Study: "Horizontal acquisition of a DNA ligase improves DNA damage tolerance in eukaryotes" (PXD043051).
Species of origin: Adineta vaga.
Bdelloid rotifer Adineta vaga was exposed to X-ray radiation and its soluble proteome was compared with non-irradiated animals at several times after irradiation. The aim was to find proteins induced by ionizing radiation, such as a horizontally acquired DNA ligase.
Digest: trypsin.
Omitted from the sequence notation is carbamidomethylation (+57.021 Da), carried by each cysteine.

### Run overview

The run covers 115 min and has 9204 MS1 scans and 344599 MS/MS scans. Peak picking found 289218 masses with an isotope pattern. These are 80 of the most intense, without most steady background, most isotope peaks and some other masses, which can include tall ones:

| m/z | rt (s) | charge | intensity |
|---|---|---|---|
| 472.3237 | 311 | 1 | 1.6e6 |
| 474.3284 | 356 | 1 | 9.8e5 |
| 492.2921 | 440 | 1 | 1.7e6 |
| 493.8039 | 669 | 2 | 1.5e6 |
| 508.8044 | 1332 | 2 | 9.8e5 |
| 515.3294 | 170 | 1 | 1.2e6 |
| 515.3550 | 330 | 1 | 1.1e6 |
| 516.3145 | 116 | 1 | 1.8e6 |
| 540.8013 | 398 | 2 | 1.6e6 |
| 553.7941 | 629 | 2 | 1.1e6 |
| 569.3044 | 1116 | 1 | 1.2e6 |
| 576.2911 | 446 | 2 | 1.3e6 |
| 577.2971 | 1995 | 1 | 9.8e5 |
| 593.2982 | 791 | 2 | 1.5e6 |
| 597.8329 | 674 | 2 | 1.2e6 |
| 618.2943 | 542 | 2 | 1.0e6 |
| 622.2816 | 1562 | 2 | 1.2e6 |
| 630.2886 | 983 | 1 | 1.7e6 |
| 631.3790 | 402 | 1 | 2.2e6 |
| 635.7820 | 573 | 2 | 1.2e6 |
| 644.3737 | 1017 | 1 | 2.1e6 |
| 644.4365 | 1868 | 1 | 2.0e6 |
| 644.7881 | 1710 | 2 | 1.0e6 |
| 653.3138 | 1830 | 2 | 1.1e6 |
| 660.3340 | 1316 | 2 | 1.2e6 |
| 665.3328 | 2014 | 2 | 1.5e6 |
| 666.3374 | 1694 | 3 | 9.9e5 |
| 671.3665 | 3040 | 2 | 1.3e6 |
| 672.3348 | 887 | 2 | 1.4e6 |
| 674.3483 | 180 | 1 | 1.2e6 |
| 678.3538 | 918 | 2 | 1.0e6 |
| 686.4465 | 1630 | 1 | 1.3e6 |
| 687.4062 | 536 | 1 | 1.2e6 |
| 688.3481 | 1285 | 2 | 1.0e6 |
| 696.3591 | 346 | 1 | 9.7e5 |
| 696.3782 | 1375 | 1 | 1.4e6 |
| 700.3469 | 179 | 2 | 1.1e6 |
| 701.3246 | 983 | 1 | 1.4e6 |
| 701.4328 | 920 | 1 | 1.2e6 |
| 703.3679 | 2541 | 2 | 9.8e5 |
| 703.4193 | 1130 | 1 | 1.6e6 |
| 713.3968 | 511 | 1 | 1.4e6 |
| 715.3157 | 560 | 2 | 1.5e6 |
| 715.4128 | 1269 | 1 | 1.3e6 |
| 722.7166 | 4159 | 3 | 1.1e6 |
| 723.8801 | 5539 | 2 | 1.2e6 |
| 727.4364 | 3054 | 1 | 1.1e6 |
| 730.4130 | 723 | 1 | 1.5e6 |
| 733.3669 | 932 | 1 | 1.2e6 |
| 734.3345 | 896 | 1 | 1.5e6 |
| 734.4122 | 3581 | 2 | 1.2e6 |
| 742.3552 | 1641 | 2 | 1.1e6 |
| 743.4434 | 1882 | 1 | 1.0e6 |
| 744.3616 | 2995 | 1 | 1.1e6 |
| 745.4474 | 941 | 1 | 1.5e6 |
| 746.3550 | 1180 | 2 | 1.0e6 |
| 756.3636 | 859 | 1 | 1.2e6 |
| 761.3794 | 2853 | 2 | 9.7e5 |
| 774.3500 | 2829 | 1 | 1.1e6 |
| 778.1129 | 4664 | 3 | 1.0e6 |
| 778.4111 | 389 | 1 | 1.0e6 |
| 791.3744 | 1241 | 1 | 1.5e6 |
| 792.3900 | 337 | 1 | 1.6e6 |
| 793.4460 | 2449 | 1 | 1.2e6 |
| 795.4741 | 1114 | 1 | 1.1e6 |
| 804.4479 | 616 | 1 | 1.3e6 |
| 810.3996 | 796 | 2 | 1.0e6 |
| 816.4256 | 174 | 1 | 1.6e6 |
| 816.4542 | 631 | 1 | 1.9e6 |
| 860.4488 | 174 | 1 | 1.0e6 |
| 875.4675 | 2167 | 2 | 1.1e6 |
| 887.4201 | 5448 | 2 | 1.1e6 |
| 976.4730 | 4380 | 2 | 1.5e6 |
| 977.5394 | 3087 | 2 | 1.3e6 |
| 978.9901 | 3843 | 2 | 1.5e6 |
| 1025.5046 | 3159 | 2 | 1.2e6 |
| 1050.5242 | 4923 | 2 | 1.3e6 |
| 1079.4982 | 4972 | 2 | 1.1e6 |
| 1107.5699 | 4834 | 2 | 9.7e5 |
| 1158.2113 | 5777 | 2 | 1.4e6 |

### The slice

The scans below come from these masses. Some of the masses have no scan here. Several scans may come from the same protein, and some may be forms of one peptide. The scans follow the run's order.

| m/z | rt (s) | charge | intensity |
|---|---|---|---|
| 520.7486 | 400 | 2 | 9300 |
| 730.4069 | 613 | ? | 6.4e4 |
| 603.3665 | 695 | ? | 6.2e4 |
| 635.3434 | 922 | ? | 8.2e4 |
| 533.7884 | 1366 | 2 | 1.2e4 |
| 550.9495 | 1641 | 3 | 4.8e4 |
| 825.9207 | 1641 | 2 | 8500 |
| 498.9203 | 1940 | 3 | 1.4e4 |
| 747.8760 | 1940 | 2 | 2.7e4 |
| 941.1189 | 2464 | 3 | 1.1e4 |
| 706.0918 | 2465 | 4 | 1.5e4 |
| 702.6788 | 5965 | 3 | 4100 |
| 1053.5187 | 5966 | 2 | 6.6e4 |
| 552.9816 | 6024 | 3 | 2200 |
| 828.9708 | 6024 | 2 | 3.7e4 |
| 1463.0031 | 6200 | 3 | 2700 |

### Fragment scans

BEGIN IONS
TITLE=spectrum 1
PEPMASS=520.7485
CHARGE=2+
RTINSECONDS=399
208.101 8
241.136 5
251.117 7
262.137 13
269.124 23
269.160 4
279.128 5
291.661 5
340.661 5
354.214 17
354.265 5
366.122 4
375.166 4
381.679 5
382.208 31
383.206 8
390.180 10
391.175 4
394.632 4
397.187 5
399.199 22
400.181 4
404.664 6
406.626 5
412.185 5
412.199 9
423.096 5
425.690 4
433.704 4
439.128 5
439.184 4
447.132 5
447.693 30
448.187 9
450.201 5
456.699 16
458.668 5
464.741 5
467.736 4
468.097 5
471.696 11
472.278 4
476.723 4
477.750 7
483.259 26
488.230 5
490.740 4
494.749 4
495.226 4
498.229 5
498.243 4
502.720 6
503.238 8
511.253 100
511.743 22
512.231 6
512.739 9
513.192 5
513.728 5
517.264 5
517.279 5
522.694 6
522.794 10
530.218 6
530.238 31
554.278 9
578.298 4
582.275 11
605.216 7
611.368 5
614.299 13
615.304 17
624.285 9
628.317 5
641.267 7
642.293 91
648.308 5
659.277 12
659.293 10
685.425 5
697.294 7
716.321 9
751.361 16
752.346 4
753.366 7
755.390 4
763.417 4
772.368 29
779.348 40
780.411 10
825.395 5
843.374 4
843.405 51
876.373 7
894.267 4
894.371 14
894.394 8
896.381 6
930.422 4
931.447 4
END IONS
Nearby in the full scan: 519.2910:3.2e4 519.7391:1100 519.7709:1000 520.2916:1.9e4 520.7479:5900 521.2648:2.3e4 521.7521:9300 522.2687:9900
First choice: QS[Dehydrated]ALEMHDK (0.85)
Peaks accounted for: 251.117 (b(3)-H2O); 262.137 (y(2)); 269.124 (b(3)); 354.214 (a(4)); 382.208 (b(4)); 390.180 (b(7)++); 399.199 (y(3)); 439.184 (b(8)-NH3++); 447.693 (b(8)++); 483.259 (a(5)); 511.253 (b(5)); 511.743 (parent-H2O++); 512.231 (parent-NH3++); 530.238 (y(4)); 614.299 (a(6)); 624.285 (b(6)-H2O); 641.267 (y(5)-H2O); 642.293 (b(6)); 659.277 (y(5)); 772.368 (y(6)); 779.348 (b(7)); 825.395 (y(7)-H2O); 843.405 (y(7)); 876.373 (b(8)-H2O); 894.371 (b(8))

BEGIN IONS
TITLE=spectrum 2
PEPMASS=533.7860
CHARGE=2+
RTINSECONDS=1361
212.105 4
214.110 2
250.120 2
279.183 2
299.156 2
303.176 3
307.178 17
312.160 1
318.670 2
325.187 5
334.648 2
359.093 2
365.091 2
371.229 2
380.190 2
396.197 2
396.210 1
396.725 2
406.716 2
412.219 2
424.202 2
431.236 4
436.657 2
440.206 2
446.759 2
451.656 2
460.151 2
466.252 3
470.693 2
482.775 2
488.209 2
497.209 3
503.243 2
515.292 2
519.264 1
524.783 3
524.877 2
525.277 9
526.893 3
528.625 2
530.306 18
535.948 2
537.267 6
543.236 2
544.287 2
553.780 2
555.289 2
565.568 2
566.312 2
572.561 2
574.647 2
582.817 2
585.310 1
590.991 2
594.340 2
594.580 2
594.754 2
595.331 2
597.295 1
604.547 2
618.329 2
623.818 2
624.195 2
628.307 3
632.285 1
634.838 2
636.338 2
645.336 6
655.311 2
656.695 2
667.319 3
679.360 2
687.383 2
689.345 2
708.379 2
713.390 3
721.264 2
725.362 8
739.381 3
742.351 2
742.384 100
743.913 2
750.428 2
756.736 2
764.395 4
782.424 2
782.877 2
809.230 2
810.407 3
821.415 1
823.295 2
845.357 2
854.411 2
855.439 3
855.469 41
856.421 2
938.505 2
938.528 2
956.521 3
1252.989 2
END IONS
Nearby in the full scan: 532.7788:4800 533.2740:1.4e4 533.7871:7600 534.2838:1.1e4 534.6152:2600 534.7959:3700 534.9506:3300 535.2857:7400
First choice: QT[Dehydrated]LPDVQQR (0.85)
Peaks accounted for: 212.105 (b(2)); 303.176 (y(2)); 307.178 (b(3)-H2O); 325.187 (b(3)); 431.236 (y(3)); 524.783 (parent-H2O++); 525.277 (parent-NH3++); 530.306 (y(4)); 537.267 (b(5)); 618.329 (b(6)-H2O); 628.307 (y(5)-NH3); 636.338 (b(6)); 645.336 (y(5)); 725.362 (y(6)-NH3); 742.384 (y(6)); 764.395 (b(7)); 855.469 (y(7)); 938.505 (y(8))

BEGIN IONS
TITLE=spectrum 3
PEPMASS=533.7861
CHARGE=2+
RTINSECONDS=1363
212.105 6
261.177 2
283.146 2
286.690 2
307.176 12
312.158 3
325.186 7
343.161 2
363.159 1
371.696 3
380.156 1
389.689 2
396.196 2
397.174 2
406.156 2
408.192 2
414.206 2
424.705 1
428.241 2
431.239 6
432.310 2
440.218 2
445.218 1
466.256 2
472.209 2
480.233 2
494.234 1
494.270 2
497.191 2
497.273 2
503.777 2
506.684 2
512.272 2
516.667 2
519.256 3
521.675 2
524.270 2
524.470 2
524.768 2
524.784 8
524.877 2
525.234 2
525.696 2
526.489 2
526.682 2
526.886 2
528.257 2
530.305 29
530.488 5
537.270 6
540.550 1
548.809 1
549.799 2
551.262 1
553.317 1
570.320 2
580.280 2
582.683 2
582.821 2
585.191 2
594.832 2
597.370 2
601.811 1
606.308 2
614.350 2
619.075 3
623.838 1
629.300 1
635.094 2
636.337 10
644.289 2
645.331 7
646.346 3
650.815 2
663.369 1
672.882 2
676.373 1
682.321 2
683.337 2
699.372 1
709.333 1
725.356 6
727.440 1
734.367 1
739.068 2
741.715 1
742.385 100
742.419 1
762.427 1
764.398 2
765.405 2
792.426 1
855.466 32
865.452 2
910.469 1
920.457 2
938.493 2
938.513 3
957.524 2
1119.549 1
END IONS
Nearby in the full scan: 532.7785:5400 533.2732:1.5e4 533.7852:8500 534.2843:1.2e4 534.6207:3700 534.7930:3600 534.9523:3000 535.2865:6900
Same precursor as scan 2 and at about the same time. The peaks in common include scan 2's b(6), b(7), y(3), y(4), y(5), y(6), y(7) and y(8).
First choice: QT[Dehydrated]LPDVQQR (0.90)
Peaks accounted for: 212.105 (b(2)); 307.176 (b(3)-H2O); 312.158 (PDV internal); 325.186 (b(3)); 343.161 (DVQ internal); 371.696 (y(6)++); 414.206 (y(3)-NH3); 428.241 (y(7)++); 431.239 (y(3)); 440.218 (PDVQ internal); 519.256 (b(5)-H2O); 524.784 (parent-H2O++); 530.305 (y(4)); 537.270 (b(5)); 636.337 (b(6)); 645.331 (y(5)); 725.356 (y(6)-NH3); 742.385 (y(6)); 764.398 (b(7)); 855.466 (y(7)); 938.513 (y(8))

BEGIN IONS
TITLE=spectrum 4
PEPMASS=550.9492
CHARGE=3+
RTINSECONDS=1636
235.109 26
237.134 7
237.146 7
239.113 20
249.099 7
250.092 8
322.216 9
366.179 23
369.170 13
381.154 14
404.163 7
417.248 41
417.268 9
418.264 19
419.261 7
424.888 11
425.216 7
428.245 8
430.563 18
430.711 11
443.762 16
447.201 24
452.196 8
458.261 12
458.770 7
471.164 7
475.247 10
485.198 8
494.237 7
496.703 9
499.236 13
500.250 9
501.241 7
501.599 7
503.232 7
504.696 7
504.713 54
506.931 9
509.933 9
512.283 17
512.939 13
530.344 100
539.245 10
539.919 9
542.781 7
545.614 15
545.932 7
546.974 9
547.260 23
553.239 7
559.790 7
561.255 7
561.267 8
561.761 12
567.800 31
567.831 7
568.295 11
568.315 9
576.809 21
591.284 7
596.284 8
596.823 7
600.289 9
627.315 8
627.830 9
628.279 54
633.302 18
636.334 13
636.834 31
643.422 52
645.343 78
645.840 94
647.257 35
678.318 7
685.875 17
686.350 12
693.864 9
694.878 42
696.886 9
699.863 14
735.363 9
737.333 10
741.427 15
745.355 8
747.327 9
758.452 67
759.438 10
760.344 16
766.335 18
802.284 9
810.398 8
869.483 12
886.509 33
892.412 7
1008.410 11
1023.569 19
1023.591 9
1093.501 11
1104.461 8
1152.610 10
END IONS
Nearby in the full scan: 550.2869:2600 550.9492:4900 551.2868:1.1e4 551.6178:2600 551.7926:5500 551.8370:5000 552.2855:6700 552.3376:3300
First choice: no confident match

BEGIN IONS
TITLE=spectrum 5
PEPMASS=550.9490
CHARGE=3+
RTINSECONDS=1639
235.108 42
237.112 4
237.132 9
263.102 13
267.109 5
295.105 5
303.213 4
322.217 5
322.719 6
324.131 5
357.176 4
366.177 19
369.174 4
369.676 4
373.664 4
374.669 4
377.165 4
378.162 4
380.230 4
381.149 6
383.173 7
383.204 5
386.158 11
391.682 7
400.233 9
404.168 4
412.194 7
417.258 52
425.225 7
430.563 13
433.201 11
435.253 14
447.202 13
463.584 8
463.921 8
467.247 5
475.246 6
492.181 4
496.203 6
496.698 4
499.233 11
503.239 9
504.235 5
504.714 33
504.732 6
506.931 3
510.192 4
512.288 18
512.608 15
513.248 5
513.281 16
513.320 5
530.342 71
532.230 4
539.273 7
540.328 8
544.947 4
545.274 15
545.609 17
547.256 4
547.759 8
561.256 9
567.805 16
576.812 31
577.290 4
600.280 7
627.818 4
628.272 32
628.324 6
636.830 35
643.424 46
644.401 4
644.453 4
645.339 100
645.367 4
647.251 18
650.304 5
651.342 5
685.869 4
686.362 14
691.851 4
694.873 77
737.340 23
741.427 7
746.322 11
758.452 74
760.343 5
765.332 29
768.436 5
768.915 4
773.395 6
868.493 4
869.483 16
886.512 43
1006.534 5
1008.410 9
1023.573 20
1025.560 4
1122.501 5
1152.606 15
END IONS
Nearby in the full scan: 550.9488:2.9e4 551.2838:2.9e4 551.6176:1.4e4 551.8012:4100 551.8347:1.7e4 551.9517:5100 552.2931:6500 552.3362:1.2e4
First choice: no peptide assigned

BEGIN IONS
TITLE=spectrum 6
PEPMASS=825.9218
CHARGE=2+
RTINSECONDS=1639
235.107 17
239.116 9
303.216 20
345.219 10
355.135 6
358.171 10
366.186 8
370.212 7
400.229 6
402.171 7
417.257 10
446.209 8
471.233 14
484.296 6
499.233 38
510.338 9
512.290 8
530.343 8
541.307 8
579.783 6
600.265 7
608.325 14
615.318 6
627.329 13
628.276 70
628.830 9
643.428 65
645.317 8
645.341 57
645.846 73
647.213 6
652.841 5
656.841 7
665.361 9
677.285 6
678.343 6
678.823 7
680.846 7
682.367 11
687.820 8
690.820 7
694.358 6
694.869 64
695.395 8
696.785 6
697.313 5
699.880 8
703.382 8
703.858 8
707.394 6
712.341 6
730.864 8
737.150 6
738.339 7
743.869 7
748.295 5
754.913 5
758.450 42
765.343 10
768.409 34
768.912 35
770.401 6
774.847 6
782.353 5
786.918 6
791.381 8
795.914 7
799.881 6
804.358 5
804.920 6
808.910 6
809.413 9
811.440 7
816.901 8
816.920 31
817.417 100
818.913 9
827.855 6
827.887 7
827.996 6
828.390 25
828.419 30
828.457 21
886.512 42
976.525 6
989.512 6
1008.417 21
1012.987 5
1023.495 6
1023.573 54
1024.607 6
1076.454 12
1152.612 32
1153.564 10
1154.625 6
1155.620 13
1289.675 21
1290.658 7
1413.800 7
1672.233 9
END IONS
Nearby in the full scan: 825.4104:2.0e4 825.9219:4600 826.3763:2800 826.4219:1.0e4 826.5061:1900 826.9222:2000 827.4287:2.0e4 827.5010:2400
First choice: unknown

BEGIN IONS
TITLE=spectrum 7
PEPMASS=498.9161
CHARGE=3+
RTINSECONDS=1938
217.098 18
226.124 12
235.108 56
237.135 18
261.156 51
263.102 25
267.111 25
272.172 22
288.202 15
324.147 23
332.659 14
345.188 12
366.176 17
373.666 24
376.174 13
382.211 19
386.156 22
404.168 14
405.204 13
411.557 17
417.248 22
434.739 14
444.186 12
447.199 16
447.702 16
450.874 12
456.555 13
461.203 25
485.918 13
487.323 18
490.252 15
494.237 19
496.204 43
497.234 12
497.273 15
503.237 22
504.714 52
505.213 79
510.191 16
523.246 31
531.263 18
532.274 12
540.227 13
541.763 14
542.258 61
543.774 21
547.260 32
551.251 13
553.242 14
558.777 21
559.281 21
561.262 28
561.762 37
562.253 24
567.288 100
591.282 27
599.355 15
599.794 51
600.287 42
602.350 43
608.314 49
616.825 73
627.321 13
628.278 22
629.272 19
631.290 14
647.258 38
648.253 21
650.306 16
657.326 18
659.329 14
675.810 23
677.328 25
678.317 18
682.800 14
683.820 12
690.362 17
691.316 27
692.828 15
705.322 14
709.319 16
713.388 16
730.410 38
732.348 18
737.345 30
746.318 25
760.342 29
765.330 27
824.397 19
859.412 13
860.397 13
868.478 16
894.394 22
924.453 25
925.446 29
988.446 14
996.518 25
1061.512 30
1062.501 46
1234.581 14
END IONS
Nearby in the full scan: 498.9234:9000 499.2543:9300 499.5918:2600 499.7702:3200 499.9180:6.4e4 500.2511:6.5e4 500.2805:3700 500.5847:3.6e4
First choice: not identified

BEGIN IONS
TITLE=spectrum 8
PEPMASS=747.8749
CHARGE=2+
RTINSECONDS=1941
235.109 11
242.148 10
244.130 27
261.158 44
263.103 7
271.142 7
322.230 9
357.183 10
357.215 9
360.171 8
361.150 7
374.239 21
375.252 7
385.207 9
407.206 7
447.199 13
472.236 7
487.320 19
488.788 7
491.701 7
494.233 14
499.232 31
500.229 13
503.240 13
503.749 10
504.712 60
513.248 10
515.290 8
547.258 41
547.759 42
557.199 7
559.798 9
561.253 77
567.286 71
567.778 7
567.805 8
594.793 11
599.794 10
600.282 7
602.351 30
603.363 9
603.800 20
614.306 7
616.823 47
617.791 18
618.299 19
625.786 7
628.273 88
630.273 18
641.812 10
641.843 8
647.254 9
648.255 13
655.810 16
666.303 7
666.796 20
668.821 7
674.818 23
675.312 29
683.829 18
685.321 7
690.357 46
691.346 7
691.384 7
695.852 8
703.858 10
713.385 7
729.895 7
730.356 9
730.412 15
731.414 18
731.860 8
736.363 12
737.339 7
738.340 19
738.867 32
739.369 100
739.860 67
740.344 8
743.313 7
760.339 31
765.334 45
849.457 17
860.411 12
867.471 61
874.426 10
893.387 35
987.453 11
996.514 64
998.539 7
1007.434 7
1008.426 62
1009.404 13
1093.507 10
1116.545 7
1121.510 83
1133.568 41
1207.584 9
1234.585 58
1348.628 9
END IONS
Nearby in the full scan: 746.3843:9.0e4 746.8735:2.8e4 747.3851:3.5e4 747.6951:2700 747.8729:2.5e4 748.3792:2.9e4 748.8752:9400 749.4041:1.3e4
First choice: unassigned

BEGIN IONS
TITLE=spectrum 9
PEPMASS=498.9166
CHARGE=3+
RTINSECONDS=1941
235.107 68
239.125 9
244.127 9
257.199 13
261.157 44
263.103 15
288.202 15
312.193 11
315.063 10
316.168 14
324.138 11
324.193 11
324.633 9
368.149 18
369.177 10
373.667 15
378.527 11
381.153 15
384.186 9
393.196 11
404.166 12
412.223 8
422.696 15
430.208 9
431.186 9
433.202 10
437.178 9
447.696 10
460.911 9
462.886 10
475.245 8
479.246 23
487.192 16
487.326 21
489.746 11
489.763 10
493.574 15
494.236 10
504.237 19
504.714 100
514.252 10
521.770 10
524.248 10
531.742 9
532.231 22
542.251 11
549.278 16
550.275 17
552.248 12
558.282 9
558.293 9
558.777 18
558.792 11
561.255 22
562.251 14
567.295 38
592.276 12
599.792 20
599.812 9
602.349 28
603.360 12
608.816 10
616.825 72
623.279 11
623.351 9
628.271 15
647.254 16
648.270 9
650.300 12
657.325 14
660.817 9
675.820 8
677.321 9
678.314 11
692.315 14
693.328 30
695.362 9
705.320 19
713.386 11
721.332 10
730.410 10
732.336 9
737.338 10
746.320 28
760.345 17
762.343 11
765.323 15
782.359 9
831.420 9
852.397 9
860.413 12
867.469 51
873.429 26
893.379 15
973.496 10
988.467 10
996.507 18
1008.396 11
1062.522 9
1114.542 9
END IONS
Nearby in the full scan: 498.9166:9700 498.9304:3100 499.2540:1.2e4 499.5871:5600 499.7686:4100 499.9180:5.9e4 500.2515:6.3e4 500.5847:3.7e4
First choice: no confident match

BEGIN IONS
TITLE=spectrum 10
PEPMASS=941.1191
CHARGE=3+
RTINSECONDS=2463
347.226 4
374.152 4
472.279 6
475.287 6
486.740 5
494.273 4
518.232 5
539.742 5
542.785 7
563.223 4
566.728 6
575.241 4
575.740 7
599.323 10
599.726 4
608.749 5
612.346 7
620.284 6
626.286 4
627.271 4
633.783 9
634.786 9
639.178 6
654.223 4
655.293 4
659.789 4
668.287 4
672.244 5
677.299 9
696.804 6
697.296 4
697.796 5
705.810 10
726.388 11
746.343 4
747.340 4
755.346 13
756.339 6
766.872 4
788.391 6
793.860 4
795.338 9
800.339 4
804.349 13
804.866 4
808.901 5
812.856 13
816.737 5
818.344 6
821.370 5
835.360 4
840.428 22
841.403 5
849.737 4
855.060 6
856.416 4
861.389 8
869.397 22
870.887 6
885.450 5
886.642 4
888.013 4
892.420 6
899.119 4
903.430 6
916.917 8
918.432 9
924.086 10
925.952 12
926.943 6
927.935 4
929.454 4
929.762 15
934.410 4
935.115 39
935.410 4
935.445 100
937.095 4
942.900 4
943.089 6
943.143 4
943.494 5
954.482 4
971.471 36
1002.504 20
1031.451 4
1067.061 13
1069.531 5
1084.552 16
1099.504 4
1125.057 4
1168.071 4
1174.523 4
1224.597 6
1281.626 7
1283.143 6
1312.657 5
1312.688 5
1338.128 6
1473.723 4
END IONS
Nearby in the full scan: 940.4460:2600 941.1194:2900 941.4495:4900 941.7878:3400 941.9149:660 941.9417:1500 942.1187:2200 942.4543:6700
First choice: QM[Oxidation]NNS[Formyl]AKPHDVSGVDLLMNNHQSLK (0.45); [Formyl]-QM[Oxidation]NNSAKPHDVSGVDLLMNNHQSLK (0.40)
Peaks accounted for, taking the likeliest candidate: 347.226 (y(3)); 475.287 (y(4)); 542.785 (y(9)++); 575.241 (b(10)-H2O++); 575.740 (b(10)-NH3++); 599.323 (y(10)++); 612.346 (y(5)); 633.783 (b(11)++); 668.287 (b(12)-H2O++); 672.244 (b(6)-H2O); 677.299 (b(12)++); 696.804 (b(13)-H2O++); 697.296 (b(13)-NH3++); 697.796 (b(13)-NH3++ M+1); 705.810 (b(13)++); 726.388 (y(6)); 746.343 (b(14)-H2O++); 755.346 (b(14)++); 800.339 (b(7)-H2O); 804.349 (b(15)-NH3++); 812.856 (b(15)++); 818.344 (b(7)); 840.428 (y(7)); 869.397 (b(16)++); 885.450 (y(16)++); 916.917 (b(17)-H2O++); 925.952 (b(17)++); 935.115 (parent-H2O+++); 935.445 (parent-NH3+++); 971.471 (y(8)); 1002.504 (y(18)++); 1084.552 (y(9)); 1312.657 (y(11)); 1338.128 (b(24)++)

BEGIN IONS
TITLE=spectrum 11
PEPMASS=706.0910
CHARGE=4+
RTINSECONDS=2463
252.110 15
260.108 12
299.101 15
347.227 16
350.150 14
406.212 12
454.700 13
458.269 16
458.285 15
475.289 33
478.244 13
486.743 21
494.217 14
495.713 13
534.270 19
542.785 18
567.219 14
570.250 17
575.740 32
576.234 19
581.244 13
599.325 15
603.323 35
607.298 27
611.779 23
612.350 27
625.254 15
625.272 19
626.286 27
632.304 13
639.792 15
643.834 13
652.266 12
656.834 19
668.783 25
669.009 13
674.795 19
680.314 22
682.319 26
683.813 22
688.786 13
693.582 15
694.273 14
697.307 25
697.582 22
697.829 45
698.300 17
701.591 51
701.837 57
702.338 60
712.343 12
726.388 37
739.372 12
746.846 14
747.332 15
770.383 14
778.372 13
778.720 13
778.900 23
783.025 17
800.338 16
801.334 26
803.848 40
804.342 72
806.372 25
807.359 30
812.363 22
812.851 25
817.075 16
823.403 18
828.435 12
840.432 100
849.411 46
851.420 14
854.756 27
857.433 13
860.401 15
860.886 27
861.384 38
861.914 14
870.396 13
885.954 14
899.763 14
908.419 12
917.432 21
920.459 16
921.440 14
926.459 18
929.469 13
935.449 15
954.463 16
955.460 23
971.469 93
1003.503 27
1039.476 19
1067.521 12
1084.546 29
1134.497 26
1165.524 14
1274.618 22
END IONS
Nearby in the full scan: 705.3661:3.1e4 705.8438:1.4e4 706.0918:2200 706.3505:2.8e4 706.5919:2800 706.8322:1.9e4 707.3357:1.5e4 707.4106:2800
First choice: not identified

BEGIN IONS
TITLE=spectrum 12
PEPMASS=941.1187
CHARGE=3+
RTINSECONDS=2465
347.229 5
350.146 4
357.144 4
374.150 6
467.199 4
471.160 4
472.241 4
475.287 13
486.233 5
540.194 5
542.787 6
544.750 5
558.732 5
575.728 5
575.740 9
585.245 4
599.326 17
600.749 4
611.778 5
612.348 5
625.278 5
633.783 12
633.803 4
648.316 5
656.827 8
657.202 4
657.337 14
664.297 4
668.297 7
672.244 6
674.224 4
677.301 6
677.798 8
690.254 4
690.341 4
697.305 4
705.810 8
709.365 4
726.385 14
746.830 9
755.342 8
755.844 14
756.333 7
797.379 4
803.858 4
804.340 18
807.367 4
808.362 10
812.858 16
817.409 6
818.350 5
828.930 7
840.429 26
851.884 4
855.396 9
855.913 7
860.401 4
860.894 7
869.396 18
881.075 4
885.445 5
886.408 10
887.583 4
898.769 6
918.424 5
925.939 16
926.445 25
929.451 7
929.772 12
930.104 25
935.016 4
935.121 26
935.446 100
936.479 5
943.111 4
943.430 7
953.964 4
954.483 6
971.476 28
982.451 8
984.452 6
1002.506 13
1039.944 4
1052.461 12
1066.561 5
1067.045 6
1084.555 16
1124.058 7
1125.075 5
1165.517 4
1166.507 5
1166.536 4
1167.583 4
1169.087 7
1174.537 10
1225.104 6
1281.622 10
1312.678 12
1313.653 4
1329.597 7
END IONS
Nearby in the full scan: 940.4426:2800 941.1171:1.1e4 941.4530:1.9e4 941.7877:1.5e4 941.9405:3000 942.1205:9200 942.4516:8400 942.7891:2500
First choice: [Formyl]-QM[Oxidation]NNSAKPHDVSGVDLLMNNHQSLK (0.75); QM[Oxidation]NNS[Formyl]AKPHDVSGVDLLMNNHQSLK (0.10)
Peaks accounted for, taking the likeliest candidate: 347.229 (y(3)); 350.146 (PHD internal); 467.199 (NHQS internal); 475.287 (y(4)); 486.233 (y(8)++); 542.787 (y(9)++); 575.728 (b(10)-NH3++); 599.326 (y(10)++); 612.348 (y(5)); 625.278 (b(11)-NH3++); 633.783 (b(11)++); 648.316 (y(11)-NH3++); 656.827 (y(11)++); 668.297 (b(12)-H2O++); 672.244 (b(6)-H2O); 677.301 (b(12)++); 677.798 (b(12)++ M+1); 690.254 (b(6)); 697.305 (b(13)-NH3++); 705.810 (b(13)++); 709.365 (y(6)-NH3); 726.385 (y(6)); 746.830 (b(14)-NH3++); 755.342 (b(14)++); 755.844 (b(14)++ M+1); 803.858 (b(15)-H2O++); 804.340 (b(15)-NH3++); 812.858 (b(15)++); 818.350 (b(7)); 840.429 (y(7)); 860.401 (b(16)-H2O++); 860.894 (b(16)-NH3++); 869.396 (b(16)++); 885.445 (y(16)++); 925.939 (b(17)++); 926.445 (b(17)++ M+1); 935.121 (parent-H2O+++); 935.446 (parent-NH3+++); 953.964 (y(17)++); 971.476 (y(8)); 982.451 (b(18)-H2O++); 1002.506 (y(18)++); 1052.461 (b(9)); 1066.561 (y(19)++); 1084.555 (y(9)); 1165.517 (b(21)-NH3++); 1312.678 (y(11)); 1329.597 (b(24)-NH3++)

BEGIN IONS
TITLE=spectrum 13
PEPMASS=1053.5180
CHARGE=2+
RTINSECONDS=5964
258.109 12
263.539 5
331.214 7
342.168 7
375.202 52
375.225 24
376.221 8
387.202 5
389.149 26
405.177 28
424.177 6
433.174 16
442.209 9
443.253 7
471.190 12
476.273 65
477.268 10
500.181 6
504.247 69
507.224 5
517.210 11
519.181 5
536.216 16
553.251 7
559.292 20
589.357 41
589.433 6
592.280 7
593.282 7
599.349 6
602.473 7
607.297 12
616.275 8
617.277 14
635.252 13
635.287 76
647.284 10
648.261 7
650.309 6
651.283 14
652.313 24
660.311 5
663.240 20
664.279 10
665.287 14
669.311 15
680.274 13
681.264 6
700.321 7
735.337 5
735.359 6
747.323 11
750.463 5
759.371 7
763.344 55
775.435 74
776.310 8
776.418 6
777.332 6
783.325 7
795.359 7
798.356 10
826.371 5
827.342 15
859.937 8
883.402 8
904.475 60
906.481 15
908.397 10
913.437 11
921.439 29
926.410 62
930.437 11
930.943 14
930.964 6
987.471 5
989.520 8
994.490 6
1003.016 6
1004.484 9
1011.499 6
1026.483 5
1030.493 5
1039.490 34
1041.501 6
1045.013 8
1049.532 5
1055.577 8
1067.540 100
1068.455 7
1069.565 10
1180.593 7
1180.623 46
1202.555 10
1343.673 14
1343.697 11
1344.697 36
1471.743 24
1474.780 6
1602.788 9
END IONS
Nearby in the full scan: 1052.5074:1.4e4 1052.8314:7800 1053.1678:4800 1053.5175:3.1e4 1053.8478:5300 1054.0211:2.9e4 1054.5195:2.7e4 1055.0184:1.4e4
First choice: VFQEMQYIYEWITDLK (0.99)
Peaks accounted for: 258.109 (QE internal); 375.202 (b(3)); 375.225 (y(3)); 389.149 (QEM internal); 405.177 (FQE internal); 443.253 (ITDL internal); 476.273 (y(4)); 504.247 (b(4)); 517.210 (QEMQ internal); 536.216 (FQEM internal); 589.357 (y(5)); 592.280 (IYEW internal); 617.277 (b(5)-H2O); 635.287 (b(5)); 763.344 (b(6)); 775.435 (y(6)); 904.475 (y(7)); 908.397 (b(7)-H2O); 921.439 (y(14)-H2O++); 926.410 (b(7)); 930.437 (y(14)++); 930.943 (y(14)++ M+1); 1011.499 (a(8)); 1039.490 (b(8)); 1045.013 (parent-NH3++); 1049.532 (y(8)-H2O); 1067.540 (y(8)); 1180.623 (y(9)); 1202.555 (b(9)); 1343.697 (y(10)); 1471.743 (y(11)); 1602.788 (y(12))

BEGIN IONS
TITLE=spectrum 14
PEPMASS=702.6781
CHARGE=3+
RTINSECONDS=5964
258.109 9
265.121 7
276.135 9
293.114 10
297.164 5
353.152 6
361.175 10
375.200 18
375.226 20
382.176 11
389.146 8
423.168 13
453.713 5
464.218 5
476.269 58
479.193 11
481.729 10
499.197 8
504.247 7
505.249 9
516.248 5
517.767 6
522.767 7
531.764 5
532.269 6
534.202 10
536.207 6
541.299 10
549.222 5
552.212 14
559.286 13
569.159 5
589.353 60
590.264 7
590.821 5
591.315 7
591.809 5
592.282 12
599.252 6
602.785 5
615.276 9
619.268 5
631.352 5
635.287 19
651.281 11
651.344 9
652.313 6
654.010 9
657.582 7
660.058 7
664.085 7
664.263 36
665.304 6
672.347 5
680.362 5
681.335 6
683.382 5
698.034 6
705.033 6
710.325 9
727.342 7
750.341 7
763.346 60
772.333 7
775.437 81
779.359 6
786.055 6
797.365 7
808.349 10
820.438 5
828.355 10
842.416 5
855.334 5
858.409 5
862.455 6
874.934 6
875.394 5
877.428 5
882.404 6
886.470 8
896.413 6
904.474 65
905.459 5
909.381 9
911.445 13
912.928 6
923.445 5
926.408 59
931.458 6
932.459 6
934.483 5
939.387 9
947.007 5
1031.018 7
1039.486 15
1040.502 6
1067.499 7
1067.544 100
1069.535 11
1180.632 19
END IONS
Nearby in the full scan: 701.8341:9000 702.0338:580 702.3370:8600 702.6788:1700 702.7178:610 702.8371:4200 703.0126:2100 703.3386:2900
Same neutral mass as scan 13, at another charge and at about the same time. The peaks in common include that scan's b(8), y(3), y(4), y(5), y(6), y(7), y(8) and y(9).
First choice: VFQEMQYIYEWITDLK (0.99)
Peaks accounted for: 258.109 (QE internal); 265.121 (YE-CO internal); 276.135 (FQ internal); 293.114 (YE internal); 375.200 (b(3)); 375.226 (y(3)); 423.168 (MQY internal); 476.269 (y(4)); 479.193 (YEW internal); 504.247 (b(4)); 516.248 (WITD internal); 552.212 (EMQY internal); 589.353 (y(5)); 590.821 (y(9)++); 635.287 (b(5)); 672.347 (y(10)++); 763.346 (b(6)); 775.437 (y(6)); 886.470 (y(7)-H2O); 904.474 (y(7)); 909.381 (b(7)-NH3); 926.408 (b(7)); 1039.486 (b(8)); 1067.544 (y(8)); 1180.632 (y(9))

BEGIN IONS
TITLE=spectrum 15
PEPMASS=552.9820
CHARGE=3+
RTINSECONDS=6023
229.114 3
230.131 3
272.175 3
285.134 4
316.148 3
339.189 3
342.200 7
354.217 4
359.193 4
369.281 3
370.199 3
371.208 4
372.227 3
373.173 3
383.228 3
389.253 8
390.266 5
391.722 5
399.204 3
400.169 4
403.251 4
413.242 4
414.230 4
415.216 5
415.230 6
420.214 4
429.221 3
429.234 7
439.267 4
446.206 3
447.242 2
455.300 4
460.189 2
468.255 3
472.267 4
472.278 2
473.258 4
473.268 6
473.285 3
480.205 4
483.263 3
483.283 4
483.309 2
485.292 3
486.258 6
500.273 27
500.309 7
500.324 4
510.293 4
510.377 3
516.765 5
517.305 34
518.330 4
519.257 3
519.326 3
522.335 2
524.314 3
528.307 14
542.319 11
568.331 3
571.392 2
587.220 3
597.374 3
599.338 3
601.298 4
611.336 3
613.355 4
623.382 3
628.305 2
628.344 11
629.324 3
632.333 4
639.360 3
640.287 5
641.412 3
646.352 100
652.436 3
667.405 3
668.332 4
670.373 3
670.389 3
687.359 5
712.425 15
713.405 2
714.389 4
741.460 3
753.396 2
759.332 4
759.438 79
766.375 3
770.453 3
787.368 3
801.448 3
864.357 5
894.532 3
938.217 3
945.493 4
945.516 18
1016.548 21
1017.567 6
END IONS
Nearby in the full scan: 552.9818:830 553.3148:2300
First choice: LVSDLLAWIEQTIR (0.99)
Peaks accounted for: 316.148 (SDL internal); 342.200 (DLL internal); 371.208 (LAW internal); 372.227 (y(3)-NH3); 389.253 (y(3)); 413.242 (DLLA internal); 415.216 (b(4)); 429.234 (SDLL internal); 473.258 (y(7)++); 500.273 (y(4)-NH3); 500.309 (a(5)); 510.293 (b(5)-H2O); 517.305 (y(4)); 528.307 (b(5)); 613.355 (y(10)-NH3++); 623.382 (b(6)-H2O); 628.344 (y(5)-H2O); 629.324 (y(5)-NH3); 646.352 (y(5)); 670.373 (y(11)-H2O++); 712.425 (b(7)); 714.389 (y(12)-NH3++); 759.438 (y(6)); 945.516 (y(7)); 1016.548 (y(8))

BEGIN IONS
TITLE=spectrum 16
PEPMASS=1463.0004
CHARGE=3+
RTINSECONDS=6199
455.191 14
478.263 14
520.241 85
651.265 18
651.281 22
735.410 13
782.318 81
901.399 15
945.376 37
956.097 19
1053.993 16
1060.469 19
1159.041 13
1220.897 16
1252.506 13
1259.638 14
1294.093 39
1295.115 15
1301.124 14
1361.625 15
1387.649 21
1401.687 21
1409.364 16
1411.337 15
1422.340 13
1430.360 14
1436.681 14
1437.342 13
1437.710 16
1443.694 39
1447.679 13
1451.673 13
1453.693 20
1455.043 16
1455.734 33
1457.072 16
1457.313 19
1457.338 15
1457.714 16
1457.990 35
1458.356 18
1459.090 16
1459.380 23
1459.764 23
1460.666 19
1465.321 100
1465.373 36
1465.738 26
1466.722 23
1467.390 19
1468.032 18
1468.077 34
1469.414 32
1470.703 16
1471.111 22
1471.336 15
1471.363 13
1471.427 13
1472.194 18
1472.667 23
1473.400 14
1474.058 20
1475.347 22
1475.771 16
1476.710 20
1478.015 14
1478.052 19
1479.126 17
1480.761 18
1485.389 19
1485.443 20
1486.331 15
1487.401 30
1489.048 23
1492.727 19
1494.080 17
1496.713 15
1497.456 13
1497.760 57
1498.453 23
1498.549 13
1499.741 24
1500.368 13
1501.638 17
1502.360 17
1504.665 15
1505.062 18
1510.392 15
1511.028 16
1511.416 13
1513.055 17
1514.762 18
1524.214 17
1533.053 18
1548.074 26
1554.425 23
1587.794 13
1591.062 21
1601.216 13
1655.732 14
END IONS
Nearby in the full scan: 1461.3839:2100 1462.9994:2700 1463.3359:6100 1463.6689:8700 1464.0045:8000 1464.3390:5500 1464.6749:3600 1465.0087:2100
First choice: EHIELLENLYQYYYDLSEAEAWLGEQELYMMSEER (0.30); EHLELLENLYQYYYDLSEAEAWLGEQELYMMSEER (0.30)
Peaks accounted for, taking the likeliest candidate: 520.241 (y(4)); 651.281 (y(5)); 735.410 (b(6)); 782.318 (y(6)); 945.376 (y(7)); 1294.093 (b(21)++); 1443.694 (b(23)++); 1457.313 (parent-NH3+++); 1472.194 (b(24)++); 1501.638 (y(12))

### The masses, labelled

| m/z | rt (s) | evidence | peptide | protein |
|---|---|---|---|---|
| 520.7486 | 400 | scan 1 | QS[Dehydrated]ALEMHDK | a variant or close relative of Spectrin beta chain (A0A814U5V8) |
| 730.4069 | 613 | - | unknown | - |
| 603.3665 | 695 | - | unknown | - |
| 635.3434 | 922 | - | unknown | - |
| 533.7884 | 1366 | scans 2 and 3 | QT[Dehydrated]LPDVQQR | a variant or close relative of Spectrin beta chain (A0A814U5V8) |
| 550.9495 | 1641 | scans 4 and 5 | unknown | - |
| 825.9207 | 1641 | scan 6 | unknown | - |
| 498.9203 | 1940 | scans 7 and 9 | unknown | - |
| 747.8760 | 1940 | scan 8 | unknown | - |
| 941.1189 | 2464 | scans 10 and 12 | [Formyl]-QM[Oxidation]NNSAKPHDVSGVDLLMNNHQSLK (site uncertain) | a variant or close relative of Spectrin beta chain (A0A814U5V8) |
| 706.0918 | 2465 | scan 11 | unknown | - |
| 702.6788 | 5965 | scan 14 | VFQEMQYIYEWITDLK | a variant or close relative of Spectrin beta chain (A0A814U5V8) |
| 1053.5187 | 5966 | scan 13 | VFQEMQYIYEWITDLK | a variant or close relative of Spectrin beta chain (A0A814U5V8) |
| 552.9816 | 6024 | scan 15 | LVSDLLAWIEQTIR | a variant or close relative of Spectrin beta chain (A0A814U5V8) |
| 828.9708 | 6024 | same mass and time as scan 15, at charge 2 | LVSDLLAWIEQTIR | a variant or close relative of Spectrin beta chain (A0A814U5V8) |
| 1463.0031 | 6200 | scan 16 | EHIELLENLYQYYYDLSEAEAWLGEQELYMMSEER (only a guess) | a variant or close relative of Spectrin beta chain (A0A814U5V8), if the peptide is right |

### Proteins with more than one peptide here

- Scans 1, 2, 3, 10, 12, 13, 14 and 15: 5 peptides of Spectrin beta chain (EDS130_LOCUS23648, A0A814U5V8, Adineta ricciae) or of its close relatives. Scan 16 may belong here too.